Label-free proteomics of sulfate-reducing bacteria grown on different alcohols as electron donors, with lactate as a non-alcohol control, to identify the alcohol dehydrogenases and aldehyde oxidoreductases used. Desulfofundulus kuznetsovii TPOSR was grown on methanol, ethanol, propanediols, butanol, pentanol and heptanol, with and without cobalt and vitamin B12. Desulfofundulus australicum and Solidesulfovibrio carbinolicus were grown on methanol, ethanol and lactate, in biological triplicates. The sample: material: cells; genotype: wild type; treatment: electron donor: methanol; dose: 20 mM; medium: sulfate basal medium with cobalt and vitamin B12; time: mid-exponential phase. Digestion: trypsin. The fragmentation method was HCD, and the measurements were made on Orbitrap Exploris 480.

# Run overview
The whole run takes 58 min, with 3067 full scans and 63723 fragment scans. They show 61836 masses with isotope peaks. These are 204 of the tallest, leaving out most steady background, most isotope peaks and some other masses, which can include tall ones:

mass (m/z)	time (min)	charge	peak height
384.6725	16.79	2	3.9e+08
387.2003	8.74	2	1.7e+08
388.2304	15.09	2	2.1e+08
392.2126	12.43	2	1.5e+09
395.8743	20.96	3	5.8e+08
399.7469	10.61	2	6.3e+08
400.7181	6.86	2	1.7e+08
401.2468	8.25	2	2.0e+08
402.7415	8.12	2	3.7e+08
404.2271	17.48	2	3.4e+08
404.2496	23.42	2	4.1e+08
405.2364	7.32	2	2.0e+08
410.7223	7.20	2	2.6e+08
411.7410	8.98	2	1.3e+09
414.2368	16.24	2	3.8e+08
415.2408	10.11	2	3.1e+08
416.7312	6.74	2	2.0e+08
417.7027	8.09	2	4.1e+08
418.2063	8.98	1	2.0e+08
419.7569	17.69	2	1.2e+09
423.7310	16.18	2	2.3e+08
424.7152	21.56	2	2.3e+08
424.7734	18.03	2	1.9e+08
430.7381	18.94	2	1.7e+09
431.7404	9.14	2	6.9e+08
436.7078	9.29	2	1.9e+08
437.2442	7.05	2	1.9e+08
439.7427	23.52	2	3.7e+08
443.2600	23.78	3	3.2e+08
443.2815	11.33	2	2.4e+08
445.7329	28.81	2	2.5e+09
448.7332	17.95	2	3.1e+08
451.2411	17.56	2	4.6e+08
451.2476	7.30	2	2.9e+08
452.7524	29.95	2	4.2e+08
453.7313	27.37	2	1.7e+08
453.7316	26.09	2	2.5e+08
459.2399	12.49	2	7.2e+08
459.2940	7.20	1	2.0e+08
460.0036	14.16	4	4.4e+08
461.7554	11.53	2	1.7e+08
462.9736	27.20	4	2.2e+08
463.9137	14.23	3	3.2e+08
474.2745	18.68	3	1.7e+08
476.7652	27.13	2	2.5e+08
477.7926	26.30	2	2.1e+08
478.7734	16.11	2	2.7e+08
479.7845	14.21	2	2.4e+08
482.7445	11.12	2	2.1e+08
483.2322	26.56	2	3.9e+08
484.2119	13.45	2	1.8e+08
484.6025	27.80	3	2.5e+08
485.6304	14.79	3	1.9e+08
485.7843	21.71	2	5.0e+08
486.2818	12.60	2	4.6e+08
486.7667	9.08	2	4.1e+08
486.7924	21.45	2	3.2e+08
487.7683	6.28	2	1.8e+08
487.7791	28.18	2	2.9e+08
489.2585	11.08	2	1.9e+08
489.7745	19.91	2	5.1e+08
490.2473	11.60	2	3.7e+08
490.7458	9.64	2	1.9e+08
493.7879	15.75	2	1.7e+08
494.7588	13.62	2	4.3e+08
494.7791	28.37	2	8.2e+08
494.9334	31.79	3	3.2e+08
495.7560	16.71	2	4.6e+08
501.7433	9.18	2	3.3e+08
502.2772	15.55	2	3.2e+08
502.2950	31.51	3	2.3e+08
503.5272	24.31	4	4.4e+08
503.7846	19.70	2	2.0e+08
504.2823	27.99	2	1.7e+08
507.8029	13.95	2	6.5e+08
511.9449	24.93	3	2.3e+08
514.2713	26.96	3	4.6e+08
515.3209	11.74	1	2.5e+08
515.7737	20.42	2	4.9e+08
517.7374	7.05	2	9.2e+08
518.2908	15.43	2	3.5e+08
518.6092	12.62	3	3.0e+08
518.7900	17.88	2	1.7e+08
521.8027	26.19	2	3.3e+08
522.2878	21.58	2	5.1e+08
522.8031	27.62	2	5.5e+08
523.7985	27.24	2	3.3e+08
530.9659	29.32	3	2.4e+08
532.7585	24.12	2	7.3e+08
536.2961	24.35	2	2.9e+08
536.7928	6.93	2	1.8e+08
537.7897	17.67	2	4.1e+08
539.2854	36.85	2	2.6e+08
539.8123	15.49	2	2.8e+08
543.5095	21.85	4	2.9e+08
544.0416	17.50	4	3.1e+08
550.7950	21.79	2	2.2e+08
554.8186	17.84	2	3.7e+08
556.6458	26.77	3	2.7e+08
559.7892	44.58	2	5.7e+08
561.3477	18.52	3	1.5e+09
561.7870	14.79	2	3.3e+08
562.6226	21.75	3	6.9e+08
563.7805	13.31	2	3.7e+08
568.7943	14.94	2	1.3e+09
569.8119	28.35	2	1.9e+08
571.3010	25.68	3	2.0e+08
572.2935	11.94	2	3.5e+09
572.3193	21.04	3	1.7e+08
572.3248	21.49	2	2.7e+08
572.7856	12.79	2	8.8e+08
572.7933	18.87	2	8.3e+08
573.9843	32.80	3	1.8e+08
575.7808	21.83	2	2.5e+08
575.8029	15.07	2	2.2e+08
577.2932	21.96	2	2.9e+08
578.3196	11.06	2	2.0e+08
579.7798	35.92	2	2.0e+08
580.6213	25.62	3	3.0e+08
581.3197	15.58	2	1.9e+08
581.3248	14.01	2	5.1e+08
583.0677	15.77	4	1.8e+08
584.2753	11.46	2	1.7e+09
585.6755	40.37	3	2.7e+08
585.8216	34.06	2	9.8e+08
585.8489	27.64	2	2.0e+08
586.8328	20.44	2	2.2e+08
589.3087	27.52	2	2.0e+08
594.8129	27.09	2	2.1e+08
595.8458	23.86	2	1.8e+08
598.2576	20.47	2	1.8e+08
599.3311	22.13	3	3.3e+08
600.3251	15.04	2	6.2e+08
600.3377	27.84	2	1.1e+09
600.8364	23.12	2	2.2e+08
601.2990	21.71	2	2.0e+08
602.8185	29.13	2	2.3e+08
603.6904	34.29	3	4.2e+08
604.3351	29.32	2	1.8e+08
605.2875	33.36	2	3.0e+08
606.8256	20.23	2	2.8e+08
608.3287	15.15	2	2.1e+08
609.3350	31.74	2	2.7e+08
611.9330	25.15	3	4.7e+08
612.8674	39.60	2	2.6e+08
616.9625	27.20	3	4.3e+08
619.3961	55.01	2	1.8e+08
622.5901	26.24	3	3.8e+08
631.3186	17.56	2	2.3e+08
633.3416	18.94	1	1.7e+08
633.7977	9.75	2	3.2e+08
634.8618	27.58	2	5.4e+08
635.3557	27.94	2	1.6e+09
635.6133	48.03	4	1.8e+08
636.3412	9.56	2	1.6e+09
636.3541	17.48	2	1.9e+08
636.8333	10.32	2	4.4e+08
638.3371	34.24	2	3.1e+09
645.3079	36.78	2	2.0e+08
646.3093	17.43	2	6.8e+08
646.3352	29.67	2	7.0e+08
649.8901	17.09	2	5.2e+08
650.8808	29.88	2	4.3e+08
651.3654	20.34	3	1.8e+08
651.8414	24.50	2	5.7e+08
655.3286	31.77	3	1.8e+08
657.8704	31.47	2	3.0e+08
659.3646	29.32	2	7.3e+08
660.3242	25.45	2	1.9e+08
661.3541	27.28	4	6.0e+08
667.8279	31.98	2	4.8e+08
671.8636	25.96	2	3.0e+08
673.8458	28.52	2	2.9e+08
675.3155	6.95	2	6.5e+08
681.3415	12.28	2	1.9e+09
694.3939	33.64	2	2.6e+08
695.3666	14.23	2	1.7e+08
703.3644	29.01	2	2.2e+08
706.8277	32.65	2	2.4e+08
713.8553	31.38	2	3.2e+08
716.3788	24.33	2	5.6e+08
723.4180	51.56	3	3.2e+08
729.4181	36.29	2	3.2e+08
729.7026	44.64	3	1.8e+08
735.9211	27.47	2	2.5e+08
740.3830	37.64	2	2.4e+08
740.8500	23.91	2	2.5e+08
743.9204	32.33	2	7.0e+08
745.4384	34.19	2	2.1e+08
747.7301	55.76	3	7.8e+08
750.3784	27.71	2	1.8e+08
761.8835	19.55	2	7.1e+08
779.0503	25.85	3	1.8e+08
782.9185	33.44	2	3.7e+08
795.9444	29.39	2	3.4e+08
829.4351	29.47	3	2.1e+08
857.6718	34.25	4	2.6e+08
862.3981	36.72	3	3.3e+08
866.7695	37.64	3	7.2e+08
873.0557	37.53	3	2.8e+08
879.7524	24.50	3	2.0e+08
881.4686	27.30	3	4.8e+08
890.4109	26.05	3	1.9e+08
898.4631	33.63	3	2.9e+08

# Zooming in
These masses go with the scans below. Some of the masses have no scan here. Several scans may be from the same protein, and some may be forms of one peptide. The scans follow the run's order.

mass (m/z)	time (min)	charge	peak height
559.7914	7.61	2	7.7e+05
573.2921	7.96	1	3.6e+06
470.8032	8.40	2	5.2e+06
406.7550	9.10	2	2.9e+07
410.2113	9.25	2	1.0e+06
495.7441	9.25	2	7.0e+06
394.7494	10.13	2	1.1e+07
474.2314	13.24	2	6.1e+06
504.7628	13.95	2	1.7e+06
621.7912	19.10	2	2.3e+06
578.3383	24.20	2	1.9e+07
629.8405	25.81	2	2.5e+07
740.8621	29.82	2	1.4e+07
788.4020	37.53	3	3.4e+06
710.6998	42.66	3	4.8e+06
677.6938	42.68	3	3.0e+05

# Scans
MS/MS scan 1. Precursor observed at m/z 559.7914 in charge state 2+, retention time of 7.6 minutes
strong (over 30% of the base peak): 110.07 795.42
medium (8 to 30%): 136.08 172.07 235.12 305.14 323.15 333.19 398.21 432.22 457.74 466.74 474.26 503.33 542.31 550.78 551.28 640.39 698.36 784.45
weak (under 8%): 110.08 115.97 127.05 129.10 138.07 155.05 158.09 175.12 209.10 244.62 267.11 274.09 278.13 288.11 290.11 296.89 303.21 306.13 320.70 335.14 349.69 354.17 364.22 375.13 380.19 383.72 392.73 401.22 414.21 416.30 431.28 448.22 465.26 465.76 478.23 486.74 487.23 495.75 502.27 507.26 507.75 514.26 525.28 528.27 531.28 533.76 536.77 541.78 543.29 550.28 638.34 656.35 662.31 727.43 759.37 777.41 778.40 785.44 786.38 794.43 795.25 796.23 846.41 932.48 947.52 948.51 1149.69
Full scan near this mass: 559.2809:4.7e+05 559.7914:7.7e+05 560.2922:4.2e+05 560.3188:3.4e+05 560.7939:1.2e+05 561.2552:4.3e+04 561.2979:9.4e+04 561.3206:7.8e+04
Fragment assignments:
immonium H 110.07
y1-H2O 129.10
immonium Y 136.08
b2-NH3 155.05
b2 172.07
y2 303.21
y5 2+ 320.70
b3 335.14
y6 2+ 364.22
b4-NH3 375.13
y7-H2O 2+ 383.72
y7 2+ 392.73
y3 416.30
y8-H2O 2+ 465.26
y8-H2O 2+ isotope 465.76
y8 2+ 474.26
b9-NH3 2+ 478.23
b9 2+ 486.74
y4 503.33
y9 2+ 531.28
precursor-H2O 2+ 550.78
precursor-NH3 2+ 551.28
y5 640.39
y6 727.43
y7 784.45
y8 947.52
Assignment: GNYGSHSLRK - 99%

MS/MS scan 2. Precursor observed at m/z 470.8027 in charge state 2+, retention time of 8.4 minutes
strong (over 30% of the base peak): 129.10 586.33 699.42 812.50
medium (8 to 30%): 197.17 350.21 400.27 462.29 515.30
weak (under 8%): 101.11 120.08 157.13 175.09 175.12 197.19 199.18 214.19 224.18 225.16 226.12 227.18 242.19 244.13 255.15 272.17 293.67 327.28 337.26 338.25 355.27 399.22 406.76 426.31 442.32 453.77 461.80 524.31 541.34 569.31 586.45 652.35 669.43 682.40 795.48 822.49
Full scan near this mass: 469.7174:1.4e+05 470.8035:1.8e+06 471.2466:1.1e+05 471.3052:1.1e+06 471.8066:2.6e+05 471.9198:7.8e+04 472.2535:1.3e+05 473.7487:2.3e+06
Fragment assignments:
a1 101.11
y1 175.12
LL-CO internal 199.18
a2 214.19
b2-H2O 224.18
b2-NH3 225.16
LL internal 227.18
b2 242.19
DK internal 244.13
y2-NH3 255.15
y2 272.17
y5 2+ 293.67
a3 327.28
b3-H2O 337.26
b3-NH3 338.25
y6 2+ 350.21
b3 355.27
y3 400.27
y7 2+ 406.76
b4 426.31
precursor-H2O 2+ 461.80
precursor-NH3 2+ 462.29
y4 515.30
b5-NH3 524.31
b5 541.34
y5-NH3 569.31
y5 586.33
b6 669.43
y6-NH3 682.40
y6 699.42
y7-NH3 795.48
y7 812.50
Assignment: KLLADKPR - 99%

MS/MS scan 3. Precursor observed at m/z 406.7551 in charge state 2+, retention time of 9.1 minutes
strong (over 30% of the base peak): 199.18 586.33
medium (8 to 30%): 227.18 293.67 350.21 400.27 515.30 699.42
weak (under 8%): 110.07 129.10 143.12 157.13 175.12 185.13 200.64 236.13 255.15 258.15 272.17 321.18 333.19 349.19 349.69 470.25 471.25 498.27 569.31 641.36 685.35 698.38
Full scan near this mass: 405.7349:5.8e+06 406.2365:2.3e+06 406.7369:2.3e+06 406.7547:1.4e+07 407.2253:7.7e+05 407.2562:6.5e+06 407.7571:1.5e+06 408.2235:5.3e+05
Relative to scan 2, the neutral mass is about 128.10 Da lighter. Shared peaks include scan 2's y1, y2, y3, y4, y5, y5 2+, y6 and y6 2+. Shifted by that mass: scan 2's b3 to 227.18 (b2 here).
Fragment assignments:
LA-CO internal 157.13
y1 175.12
LA internal 185.13
a2 199.18
b2 227.18
y2-NH3 255.15
y4 2+ 258.15
y2 272.17
y5 2+ 293.67
y6 2+ 350.21
y3 400.27
y4-NH3 498.27
y4 515.30
y5-NH3 569.31
y5 586.33
y6 699.42
Assignment: LLADKPR - 99%

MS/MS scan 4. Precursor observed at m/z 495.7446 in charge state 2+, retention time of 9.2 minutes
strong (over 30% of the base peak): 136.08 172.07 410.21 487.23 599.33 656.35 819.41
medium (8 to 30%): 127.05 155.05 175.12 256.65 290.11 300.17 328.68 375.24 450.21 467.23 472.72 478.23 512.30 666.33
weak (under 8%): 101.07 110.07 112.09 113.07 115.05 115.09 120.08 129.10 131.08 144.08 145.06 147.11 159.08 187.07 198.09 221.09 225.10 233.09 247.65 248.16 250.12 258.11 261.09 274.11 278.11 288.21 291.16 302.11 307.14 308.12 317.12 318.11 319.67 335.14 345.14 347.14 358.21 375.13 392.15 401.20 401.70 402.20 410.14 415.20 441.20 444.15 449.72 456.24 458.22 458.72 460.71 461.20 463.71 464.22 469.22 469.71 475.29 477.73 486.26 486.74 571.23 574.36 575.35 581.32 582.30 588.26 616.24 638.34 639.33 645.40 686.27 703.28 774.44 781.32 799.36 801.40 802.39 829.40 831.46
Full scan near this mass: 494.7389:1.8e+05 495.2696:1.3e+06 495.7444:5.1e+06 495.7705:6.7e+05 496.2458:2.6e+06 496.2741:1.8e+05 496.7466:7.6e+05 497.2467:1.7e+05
Compared with scan 1, this peptide measures about 128.09 Da lighter. The peaks in common include that scan's b2 and b3. Shifted by that mass, divided by the ion's charge: scan 1's y2 to 175.12 (y1 here), y3 to 288.21 (y2 here), y4 to 375.24 (y3 here), y5 to 512.30 (y4 here), y5 2+ to 256.65 (y4 2+ here).
Fragment assignments:
immonium H 110.07
immonium R-NH3 112.09
GS-H2O internal 127.05
immonium Y 136.08
a2 144.08
GS internal 145.06
b2-NH3 155.05
b2 172.07
y1 175.12
YG internal 221.09
SH internal 225.10
y4-H2O 2+ 247.65
NY-CO internal 250.12
y4 2+ 256.65
NY internal 278.11
y2 288.21
YGS-H2O internal 290.11
y5-H2O 2+ 291.16
y5 2+ 300.17
a3 307.14
YGS internal 308.12
b3-H2O 317.12
b3-NH3 318.11
y6-H2O 2+ 319.67
y6 2+ 328.68
b3 335.14
y3-NH3 358.21
b4-NH3 375.13
y3 375.24
b4 392.15
y7-H2O 2+ 401.20
y7-NH3 2+ 401.70
y7 2+ 410.21
y8-H2O 2+ 458.22
y8-NH3 2+ 458.72
y8 2+ 467.23
precursor-H2O 2+ 486.74
precursor-NH3 2+ 487.23
y4 512.30
y5-H2O 581.32
y5-NH3 582.30
y5 599.33
y6-H2O 638.34
y6-NH3 639.33
y6 656.35
b7 703.28
y7-H2O 801.40
y7-NH3 802.39
y7 819.41
Assignment: GNYGSHSLR - 99%
Apparently also in the isolation window: ASGEAVVQTK (2+, m/z 495.27): y1 147.11, b2 159.08, y2 248.16, b4 345.14, y4 475.29, y5 574.36, y6 645.40, y7 774.44, y8 831.46

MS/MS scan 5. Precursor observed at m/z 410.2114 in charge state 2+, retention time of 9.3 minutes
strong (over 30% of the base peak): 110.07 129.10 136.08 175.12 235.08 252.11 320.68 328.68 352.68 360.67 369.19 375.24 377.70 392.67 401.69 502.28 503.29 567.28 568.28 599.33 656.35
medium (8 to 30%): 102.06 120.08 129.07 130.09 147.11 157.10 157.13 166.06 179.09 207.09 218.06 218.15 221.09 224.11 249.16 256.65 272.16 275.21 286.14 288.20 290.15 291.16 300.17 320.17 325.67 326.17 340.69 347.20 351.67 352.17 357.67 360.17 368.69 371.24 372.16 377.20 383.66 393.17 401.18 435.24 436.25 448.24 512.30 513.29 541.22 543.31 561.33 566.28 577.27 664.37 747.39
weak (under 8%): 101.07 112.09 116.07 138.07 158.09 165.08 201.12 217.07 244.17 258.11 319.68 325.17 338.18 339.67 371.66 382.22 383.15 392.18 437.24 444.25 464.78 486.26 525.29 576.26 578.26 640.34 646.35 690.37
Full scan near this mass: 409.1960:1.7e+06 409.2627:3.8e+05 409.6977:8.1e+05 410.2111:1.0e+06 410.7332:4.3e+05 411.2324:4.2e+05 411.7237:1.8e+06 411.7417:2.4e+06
Relative to scan 4, this peptide measures about 171.07 Da lighter. The two peak together, so the shorter may have broken off the longer in the ion source. Shared peaks include that scan's y2, y3, y4, y4 2+, y5, y5 2+, y6 and y6 2+. Moved by the same mass: scan 4's b4 to 221.09 (b2 here).
Fragment assignments:
immonium H 110.07
immonium R-NH3 112.09
immonium Y 136.08
y1-NH3 158.09
y1 175.12
b2 221.09
y4 2+ 256.65
y2 288.20
y5-H2O 2+ 291.16
y5 2+ 300.17
y6-H2O 2+ 319.68
y6 2+ 328.68
y3 375.24
y4 512.30
y5 599.33
y6 656.35
Assignment: YGSHSLR - 99%

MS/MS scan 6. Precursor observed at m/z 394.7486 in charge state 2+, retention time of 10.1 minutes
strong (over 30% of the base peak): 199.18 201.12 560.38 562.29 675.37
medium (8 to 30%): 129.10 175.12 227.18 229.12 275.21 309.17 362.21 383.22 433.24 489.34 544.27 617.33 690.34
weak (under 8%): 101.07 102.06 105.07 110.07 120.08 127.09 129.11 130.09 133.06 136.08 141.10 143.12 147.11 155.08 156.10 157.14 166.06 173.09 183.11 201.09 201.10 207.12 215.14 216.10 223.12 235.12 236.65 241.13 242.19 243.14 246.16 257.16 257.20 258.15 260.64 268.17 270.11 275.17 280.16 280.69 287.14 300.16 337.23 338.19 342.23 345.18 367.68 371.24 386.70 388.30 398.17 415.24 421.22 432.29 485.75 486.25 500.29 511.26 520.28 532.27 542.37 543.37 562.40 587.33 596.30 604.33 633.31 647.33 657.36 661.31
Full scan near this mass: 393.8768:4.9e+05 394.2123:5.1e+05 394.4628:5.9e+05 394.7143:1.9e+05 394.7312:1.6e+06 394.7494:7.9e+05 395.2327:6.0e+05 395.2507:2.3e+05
Fragment assignments:
y1-H2O 129.10
y1-NH3 130.09
y1 147.11
a2 201.12
b2 229.12
y2-H2O 257.20
y2 275.21
y5 2+ 280.69
b3 300.16
y6 2+ 337.23
y3 388.30
y4 489.34
y5-H2O 542.37
y5 560.38
Assignment: DIATIKK - 99%
Apparently also in the isolation window: TRIESQELPHHAR (4+, m/z 394.21): y1 175.12, y2 246.16, b3 371.24, y3 383.22, b4 500.29, y4 520.28, y5 617.33

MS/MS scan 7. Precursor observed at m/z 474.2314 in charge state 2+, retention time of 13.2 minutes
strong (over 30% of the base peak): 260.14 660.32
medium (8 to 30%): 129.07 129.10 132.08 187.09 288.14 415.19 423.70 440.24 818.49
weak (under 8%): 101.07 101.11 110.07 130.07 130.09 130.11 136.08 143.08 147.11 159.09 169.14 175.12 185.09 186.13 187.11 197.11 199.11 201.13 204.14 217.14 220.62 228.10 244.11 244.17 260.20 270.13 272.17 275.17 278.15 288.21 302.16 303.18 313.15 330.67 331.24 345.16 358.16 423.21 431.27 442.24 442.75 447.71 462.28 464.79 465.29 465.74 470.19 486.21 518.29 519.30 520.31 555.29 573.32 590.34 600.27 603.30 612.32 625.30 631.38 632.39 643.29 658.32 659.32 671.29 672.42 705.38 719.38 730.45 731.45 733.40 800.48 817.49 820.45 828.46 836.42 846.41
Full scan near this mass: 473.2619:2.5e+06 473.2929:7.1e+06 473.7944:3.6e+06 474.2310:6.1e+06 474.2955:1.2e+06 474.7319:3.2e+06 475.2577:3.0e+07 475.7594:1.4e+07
Fragment assignments:
immonium Q 101.07
immonium H 110.07
immonium Y 136.08
immonium W 159.09
y1 175.12
WG internal 244.11
a2 260.14
b2-H2O 270.13
b2 288.14
y4 2+ 302.16
y2 303.18
y5 2+ 330.67
b3 345.16
GYH internal 358.16
y6-NH3 2+ 415.19
y3-NH3 423.21
y6 2+ 423.70
y3 440.24
GYHQ internal 486.21
y4 603.30
y5-NH3 643.29
y5 660.32
y6 846.41
Assignment: TWGYHQR - 99%
Apparently also in the isolation window: KSVLSGVAGK (2+, m/z 473.29): y1 147.11, y2 204.14, y3 275.17, y5 431.27, y6 518.29, y7 631.38, y8 730.45

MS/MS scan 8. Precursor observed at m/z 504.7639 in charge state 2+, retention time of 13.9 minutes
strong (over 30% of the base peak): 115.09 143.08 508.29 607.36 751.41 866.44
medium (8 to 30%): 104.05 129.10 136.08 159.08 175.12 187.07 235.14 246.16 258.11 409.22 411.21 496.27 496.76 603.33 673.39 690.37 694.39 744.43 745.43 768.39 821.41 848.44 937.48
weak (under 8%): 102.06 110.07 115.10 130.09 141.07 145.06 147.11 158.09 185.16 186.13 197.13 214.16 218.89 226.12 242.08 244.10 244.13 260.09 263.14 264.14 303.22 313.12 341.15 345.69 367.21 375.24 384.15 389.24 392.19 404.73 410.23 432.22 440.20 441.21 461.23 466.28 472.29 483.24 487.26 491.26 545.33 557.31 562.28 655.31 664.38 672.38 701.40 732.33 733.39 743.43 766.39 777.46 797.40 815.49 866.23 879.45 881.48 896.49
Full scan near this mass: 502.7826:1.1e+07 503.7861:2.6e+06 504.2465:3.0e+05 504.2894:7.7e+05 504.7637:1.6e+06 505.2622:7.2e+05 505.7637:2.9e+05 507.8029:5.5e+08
Fragment assignments:
a2 115.09
immonium Y 136.08
b2 143.08
GS internal 145.06
y1-NH3 158.09
AD-CO internal 159.08
y1 175.12
AD internal 187.07
GSV-H2O internal 226.12
VY-CO internal 235.14
DGS-H2O internal 242.08
ADG internal 244.10
GSV internal 244.13
y2 246.16
b3 258.11
DGS internal 260.09
VY internal 263.14
y7-H2O 2+ 367.21
b5-H2O 384.15
y3-NH3 392.19
y3 409.22
y4 508.29
y5 607.36
y6 694.39
y7 751.41
y8-H2O 848.44
y8 866.44
y9 937.48
Assignment: AADGSVVYAR - 99%

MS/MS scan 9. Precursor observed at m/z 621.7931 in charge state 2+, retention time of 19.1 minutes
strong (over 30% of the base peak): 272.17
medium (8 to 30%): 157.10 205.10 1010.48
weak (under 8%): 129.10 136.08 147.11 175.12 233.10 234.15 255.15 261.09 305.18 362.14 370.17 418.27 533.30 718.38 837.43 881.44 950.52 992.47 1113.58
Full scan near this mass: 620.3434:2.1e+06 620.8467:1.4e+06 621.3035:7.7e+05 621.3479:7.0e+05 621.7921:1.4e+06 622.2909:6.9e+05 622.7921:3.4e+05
Fragment assignments:
y1-H2O 129.10
immonium Y 136.08
y1 147.11
a2 205.10
b2 233.10
y2 234.15
y3 305.18
b3 362.14
y4 418.27
y5 533.30
y7 718.38
y8 881.44
y9-H2O 992.47
y9 1010.48
Assignment: TMEYGQDLASK - 99%

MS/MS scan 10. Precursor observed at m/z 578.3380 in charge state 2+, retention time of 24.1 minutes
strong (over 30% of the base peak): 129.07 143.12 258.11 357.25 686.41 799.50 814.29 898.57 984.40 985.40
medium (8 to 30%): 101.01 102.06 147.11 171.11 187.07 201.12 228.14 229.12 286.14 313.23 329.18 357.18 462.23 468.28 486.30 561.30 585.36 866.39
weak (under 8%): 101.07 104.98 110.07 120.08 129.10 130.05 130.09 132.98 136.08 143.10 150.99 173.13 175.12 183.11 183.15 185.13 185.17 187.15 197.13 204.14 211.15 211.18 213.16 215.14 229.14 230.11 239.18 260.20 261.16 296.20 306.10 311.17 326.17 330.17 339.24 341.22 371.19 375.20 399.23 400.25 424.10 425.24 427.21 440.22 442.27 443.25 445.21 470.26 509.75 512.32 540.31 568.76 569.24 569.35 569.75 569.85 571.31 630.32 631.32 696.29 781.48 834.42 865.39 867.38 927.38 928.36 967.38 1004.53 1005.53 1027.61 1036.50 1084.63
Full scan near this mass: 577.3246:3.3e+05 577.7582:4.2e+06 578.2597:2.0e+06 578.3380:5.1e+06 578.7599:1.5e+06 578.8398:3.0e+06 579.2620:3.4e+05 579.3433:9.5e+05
Fragment assignments:
a2 101.07
immonium E 102.06
b2 129.07
y1-H2O 129.10
y1-NH3 130.09
y1 147.11
TV-CO internal 173.13
TV-H2O internal 183.11
PI-CO internal 183.15
VI-CO internal 185.17
GE internal 187.07
IT-CO internal 187.15
IT-H2O internal 197.13
TV internal 201.12
PI internal 211.15
VI internal 213.16
IT internal 215.14
a3 230.11
b3 258.11
y2 260.20
GEV internal 286.14
VEP internal 326.17
a4 329.18
y3-H2O 339.24
b4 357.18
y3 357.25
GEVI internal 399.23
y7 2+ 400.25
a5 442.27
EVIT internal 443.25
y4-H2O 468.28
b5 470.26
y4 486.30
b6 571.31
y5 585.36
y6 686.41
y7-H2O 781.48
y7 799.50
y8 898.57
y9 1027.61
y10 1084.63
Assignment: AGEVITVEPIK - 99%

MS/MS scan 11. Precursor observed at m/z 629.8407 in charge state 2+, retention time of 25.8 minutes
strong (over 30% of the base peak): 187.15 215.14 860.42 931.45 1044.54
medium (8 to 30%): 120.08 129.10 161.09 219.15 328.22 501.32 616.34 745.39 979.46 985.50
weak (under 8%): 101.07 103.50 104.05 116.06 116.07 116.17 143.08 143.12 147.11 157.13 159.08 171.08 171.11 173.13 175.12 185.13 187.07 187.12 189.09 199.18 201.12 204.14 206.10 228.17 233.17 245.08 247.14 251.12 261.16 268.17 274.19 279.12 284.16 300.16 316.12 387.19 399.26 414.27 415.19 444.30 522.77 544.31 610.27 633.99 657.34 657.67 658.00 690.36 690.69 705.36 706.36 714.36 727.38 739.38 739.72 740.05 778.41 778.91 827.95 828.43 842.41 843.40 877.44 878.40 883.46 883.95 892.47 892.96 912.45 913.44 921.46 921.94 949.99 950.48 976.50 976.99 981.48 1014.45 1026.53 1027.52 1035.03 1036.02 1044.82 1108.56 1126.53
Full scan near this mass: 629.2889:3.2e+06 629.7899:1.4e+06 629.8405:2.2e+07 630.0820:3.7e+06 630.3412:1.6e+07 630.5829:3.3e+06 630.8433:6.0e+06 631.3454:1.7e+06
Fragment assignments:
GL-CO internal 143.12
LA-CO internal 157.13
AD-CO internal 159.08
GL internal 171.11
y1 175.12
LA internal 185.13
AD internal 187.07
a2 187.15
b2 215.14
DE internal 245.08
y2 274.19
LAD internal 300.16
ADE internal 316.12
b3 328.22
b4 399.26
y4 444.30
y5 501.32
y10 2+ 522.77
y6 616.34
y7-H2O 727.38
y7 745.39
y8-H2O 842.41
y8 860.42
y9-H2O 913.44
y9 931.45
y10-H2O 1026.53
y10-NH3 1027.52
y10 1044.54
Assignment: TILADEDGGLVR - 99%

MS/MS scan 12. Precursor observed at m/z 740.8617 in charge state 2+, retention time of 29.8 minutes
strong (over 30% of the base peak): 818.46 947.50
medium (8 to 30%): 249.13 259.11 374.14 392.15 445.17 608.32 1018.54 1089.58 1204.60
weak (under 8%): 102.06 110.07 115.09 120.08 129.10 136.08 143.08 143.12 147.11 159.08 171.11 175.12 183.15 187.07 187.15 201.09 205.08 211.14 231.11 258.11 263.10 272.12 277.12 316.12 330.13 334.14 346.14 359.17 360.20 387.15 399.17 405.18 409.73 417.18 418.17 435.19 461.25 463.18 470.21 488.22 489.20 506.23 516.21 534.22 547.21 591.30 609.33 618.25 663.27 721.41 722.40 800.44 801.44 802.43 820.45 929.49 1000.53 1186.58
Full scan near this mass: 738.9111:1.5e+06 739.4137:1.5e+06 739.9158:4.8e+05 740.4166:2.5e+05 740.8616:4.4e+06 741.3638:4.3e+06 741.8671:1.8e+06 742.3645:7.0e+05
Fragment assignments:
a1 102.06
AA-CO internal 115.09
immonium F 120.08
AA internal 143.08
TG internal 159.08
y1 175.12
PI-CO internal 183.15
DA internal 187.07
AE internal 201.09
PI internal 211.14
a2 249.13
DAA internal 258.11
b2-H2O 259.11
FD internal 263.10
AAE internal 272.12
b2 277.12
FDA internal 334.14
y3 360.20
b3-H2O 374.14
DAAE internal 387.15
b3 392.15
FDAA internal 405.18
y7 2+ 409.73
a4 435.19
b4-H2O 445.17
y4 461.25
b4 463.18
a5 506.23
b5-H2O 516.21
b5 534.22
y5 608.32
b6 663.27
y7-H2O 800.44
y7 818.46
y8-H2O 929.49
y8 947.50
y9-H2O 1000.53
y9 1018.54
y10 1089.58
y11-H2O 1186.58
y11 1204.60
Assignment: EFDAAEPIFTGQR - 99%

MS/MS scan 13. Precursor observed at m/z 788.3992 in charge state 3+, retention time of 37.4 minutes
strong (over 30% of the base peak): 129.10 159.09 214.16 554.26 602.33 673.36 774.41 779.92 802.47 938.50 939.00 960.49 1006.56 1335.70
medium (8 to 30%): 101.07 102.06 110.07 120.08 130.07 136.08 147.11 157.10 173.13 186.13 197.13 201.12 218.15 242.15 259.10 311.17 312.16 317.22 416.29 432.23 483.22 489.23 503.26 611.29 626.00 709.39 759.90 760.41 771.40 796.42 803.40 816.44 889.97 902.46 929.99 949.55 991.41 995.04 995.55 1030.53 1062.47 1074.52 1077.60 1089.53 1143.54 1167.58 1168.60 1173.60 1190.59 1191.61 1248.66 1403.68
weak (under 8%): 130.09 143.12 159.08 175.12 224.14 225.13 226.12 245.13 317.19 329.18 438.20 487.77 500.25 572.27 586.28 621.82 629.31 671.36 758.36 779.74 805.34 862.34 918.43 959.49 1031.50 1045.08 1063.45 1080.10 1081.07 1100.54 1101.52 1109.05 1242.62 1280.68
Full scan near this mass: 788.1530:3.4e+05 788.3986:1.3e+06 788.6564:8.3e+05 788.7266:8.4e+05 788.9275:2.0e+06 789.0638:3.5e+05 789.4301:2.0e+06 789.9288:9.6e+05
Fragment assignments:
immonium E 102.06
a2 129.10
immonium Y 136.08
b2 157.10
immonium W 159.09
y1 175.12
y3 317.19
y4 432.23
y5 503.26
b6 586.28
y6 602.33
b12-NH3 2+ 629.31
y7 673.36
y8 774.41
b8 796.42
b9 959.49
y9 960.49
y19-H2O 2+ 1030.53
b10 1074.52
y10 1089.53
b11 1173.60
y11 1190.59
b13 1403.68
Assignment: GVEDGKPIYDVTEWTAVADAAR - 90%
Apparently also in the isolation window: QISGNAGFEGSIVVAK (2+, m/z 788.92): y1 147.11, y2 218.15, b2 242.15, y3 317.22, b3 329.18, y4 416.29, b5 500.25, y8 802.47, y9 949.55, y10 1006.56, y11 1077.60, y13 1248.66, y14 1335.70

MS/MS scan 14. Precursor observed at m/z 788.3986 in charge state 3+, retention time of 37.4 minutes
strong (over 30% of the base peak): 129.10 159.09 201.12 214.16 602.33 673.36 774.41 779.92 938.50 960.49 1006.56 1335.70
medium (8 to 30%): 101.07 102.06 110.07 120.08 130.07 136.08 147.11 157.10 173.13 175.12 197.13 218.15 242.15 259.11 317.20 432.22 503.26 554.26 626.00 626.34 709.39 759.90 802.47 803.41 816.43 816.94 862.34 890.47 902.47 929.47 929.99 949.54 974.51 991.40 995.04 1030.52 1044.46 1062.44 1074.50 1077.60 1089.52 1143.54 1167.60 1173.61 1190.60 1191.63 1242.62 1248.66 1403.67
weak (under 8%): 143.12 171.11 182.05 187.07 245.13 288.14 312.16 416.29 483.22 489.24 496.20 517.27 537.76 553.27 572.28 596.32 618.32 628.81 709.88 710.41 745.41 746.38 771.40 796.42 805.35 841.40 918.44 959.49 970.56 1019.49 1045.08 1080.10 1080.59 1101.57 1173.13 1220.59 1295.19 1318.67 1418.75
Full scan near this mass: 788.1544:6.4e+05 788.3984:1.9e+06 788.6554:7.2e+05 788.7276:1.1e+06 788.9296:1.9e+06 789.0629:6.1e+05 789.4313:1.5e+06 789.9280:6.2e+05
Same precursor as scan 13 and at about the same time. Recurring here: scan 13's y4, y5, y6, y7, y8, y9, y10 and y11.
Fragment assignments:
immonium E 102.06
a2 129.10
immonium Y 136.08
b2 157.10
immonium W 159.09
y1 175.12
y3 317.20
y4 432.22
y5 503.26
b10 2+ 537.76
y6 602.33
b12-H2O 2+ 628.81
y7 673.36
y8 774.41
b8 796.42
b9 959.49
y9 960.49
y19-H2O 2+ 1030.52
b10 1074.50
y10 1089.52
y11 1190.60
b13 1403.67
Assignment: GVEDGKPIYDVTEWTAVADAAR - 99%
Apparently also in the isolation window: QISGNAGFEGSIVVAK (2+, m/z 788.92): y1 147.11, y2 218.15, b2 242.15, y4 416.29, y8 802.47, y9 949.54, y10 1006.56, y11 1077.60, y13 1248.66, y14 1335.70

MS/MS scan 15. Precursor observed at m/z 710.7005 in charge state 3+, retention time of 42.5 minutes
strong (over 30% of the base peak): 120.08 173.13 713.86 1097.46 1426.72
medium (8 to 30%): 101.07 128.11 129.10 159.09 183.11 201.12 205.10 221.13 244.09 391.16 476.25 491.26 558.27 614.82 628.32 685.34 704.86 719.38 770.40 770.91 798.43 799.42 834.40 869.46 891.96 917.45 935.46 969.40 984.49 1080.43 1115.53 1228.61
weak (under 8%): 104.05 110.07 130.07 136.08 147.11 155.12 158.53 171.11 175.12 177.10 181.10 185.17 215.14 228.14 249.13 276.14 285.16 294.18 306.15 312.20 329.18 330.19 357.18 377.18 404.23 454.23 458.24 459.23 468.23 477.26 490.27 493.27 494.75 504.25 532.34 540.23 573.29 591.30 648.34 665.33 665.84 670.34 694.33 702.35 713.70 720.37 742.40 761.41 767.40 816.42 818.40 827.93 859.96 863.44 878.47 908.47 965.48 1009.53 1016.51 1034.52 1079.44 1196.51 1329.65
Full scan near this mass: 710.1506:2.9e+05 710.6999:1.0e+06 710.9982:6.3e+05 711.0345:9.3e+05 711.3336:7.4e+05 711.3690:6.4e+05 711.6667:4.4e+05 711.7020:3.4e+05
Fragment assignments:
immonium Q 101.07
immonium M 104.05
immonium H 110.07
immonium F 120.08
LG internal 171.11
a2 173.13
y1 175.12
FG-CO internal 177.10
b2-H2O 183.11
b2 201.12
FG internal 205.10
TL internal 215.14
TF-CO internal 221.13
GAD internal 244.09
TF internal 249.13
FGA internal 276.14
IPT-H2O internal 294.18
y5-NH3 2+ 306.15
IPT internal 312.20
b3-H2O 330.19
GADI internal 357.18
TFGA internal 377.18
FGAD internal 391.16
y3 404.23
b5-H2O 458.24
b5 476.25
y4 491.26
y10 2+ 558.27
y11 2+ 614.82
y5 628.32
y12 2+ 665.33
y12 2+ isotope 665.84
y6 685.34
y13-H2O 2+ 704.86
y13 2+ 713.86
y14-H2O 2+ 761.41
y14 2+ 770.40
y14 2+ isotope 770.91
y7 798.43
y15 2+ 827.93
y16 2+ 863.44
y8 869.46
y17 2+ 891.96
y18 2+ 965.48
y9 984.49
y10 1115.53
y11 1228.61
y12 1329.65
y13 1426.72
Assignment: VTFGADIPTLMDALGHSTQR - 99%

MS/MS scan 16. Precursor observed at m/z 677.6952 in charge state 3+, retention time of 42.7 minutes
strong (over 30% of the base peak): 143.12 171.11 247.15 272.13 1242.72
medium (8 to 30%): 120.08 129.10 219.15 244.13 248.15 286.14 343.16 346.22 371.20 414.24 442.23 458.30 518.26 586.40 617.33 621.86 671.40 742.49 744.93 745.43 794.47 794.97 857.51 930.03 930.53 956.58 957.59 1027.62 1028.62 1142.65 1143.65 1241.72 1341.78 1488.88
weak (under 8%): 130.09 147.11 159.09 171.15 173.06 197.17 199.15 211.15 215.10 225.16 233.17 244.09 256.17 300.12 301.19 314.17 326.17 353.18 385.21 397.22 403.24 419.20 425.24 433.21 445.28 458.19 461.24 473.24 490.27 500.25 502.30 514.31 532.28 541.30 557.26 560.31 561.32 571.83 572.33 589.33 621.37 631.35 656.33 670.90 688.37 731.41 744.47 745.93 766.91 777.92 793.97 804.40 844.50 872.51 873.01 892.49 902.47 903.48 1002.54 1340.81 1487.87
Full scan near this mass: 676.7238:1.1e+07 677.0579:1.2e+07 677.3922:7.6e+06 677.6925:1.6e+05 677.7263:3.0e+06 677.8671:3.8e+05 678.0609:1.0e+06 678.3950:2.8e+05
Fragment assignments: none made
Assignment: no confident match
A peptide near this m/z would explain some peaks: AVDGVVFVVDAVDGVKPLTK (3+, m/z 676.72): y1 147.11, b2 171.11, b3 286.14, b4 343.16, b5 442.23, y4 458.30, b6 541.30, y5 586.40, y7 742.49, y8 857.51, y9 956.58, y11 1142.65

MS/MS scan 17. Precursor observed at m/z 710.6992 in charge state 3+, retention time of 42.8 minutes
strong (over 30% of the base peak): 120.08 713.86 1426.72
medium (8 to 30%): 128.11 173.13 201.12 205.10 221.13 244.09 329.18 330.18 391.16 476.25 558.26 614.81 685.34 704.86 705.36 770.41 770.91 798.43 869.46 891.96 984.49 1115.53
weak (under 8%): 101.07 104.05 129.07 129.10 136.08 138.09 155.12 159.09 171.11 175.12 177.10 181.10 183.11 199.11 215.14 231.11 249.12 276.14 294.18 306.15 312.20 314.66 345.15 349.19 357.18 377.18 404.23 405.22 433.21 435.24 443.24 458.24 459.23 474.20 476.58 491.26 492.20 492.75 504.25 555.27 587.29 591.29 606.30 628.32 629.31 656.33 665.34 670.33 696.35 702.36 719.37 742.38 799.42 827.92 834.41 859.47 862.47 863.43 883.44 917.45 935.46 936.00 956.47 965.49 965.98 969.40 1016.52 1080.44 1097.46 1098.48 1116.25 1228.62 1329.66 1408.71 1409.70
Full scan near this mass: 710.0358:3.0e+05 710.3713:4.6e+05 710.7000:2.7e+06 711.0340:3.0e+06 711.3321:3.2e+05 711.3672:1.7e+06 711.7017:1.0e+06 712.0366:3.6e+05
The same precursor as scan 15 and at about the same time. Recurring here: that scan's y12 2+, y13, y13 2+, y14 2+, y15 2+, y16 2+, y17 2+ and y18 2+.
Fragment assignments:
immonium Q 101.07
immonium M 104.05
immonium F 120.08
GA internal 129.07
LG internal 171.11
a2 173.13
y1 175.12
FG-CO internal 177.10
PT-H2O internal 181.10
b2-H2O 183.11
PT internal 199.11
b2 201.12
FG internal 205.10
TL internal 215.14
TF-CO internal 221.13
TF-H2O internal 231.11
GAD internal 244.09
TF internal 249.12
FGA internal 276.14
IPT-H2O internal 294.18
y5-NH3 2+ 306.15
IPT internal 312.20
y5 2+ 314.66
b3-H2O 330.18
GADI internal 357.18
TFGA internal 377.18
FGAD internal 391.16
y3 404.23
b4 405.22
y8 2+ 435.24
b5-H2O 458.24
b5 476.25
y4 491.26
y9 2+ 492.75
y10 2+ 558.26
b6 591.29
y11-NH3 2+ 606.30
y11 2+ 614.81
y5 628.32
y12-H2O 2+ 656.33
y12 2+ 665.34
y6 685.34
y13-H2O 2+ 704.86
y13-NH3 2+ 705.36
y13 2+ 713.86
y14 2+ 770.41
y14 2+ isotope 770.91
y7 798.43
y15 2+ 827.92
y16 2+ 863.43
y8 869.46
y17-NH3 2+ 883.44
y17 2+ 891.96
y18-H2O 2+ 956.47
y18 2+ 965.49
y9 984.49
y10 1115.53
y11 1228.62
y12 1329.66
y13-H2O 1408.71
y13-NH3 1409.70
y13 1426.72
Assignment: VTFGADIPTLMDALGHSTQR - 99%

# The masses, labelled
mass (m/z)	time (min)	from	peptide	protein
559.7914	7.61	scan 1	GNYGSHSLRK	Integrase (A0A4P6HQU1)
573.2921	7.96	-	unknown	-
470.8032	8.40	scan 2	KLLADKPR	Integrase (A0A4P6HQU1)
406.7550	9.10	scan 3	LLADKPR	Integrase (A0A4P6HQU1)
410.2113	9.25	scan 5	YGSHSLR	Integrase (A0A4P6HQU1)
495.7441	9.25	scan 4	GNYGSHSLR	Integrase (A0A4P6HQU1)
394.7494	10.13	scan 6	DIATIKK	Integrase (A0A4P6HQU1)
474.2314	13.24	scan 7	TWGYHQR	Integrase (A0A4P6HQU1)
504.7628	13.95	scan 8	AADGSVVYAR	Choloylglycine hydrolase (A0A4P6HLV2)
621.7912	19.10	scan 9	TMEYGQDLASK	Choloylglycine hydrolase (A0A4P6HLV2)
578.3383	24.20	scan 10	AGEVITVEPIK	Integrase (A0A4P6HQU1)
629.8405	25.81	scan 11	TILADEDGGLVR	Integrase (A0A4P6HQU1)
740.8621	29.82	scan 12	EFDAAEPIFTGQR	Integrase (A0A4P6HQU1)
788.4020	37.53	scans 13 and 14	GVEDGKPIYDVTEWTAVADAAR	Choloylglycine hydrolase (A0A4P6HLV2)
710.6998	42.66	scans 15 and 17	VTFGADIPTLMDALGHSTQR	Integrase (A0A4P6HQU1)
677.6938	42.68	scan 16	unknown	-

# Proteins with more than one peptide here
- Scans 1, 2, 3, 4, 5, 6, 7, 10, 11, 12, 15 and 17: 11 peptides of Integrase (C3Y92_20620, A0A4P6HQU1, Solidesulfovibrio carbinolicus). These scans cover residues 13-23, 27-40, 68-79, 107-119 and 142-178 of its 199 residues.
- Scans 8, 9, 13 and 14: 3 peptides of Choloylglycine hydrolase (C3Y92_01835, A0A4P6HLV2, Solidesulfovibrio carbinolicus). These scans cover residues 36-56 and 302-323 of its 374 residues.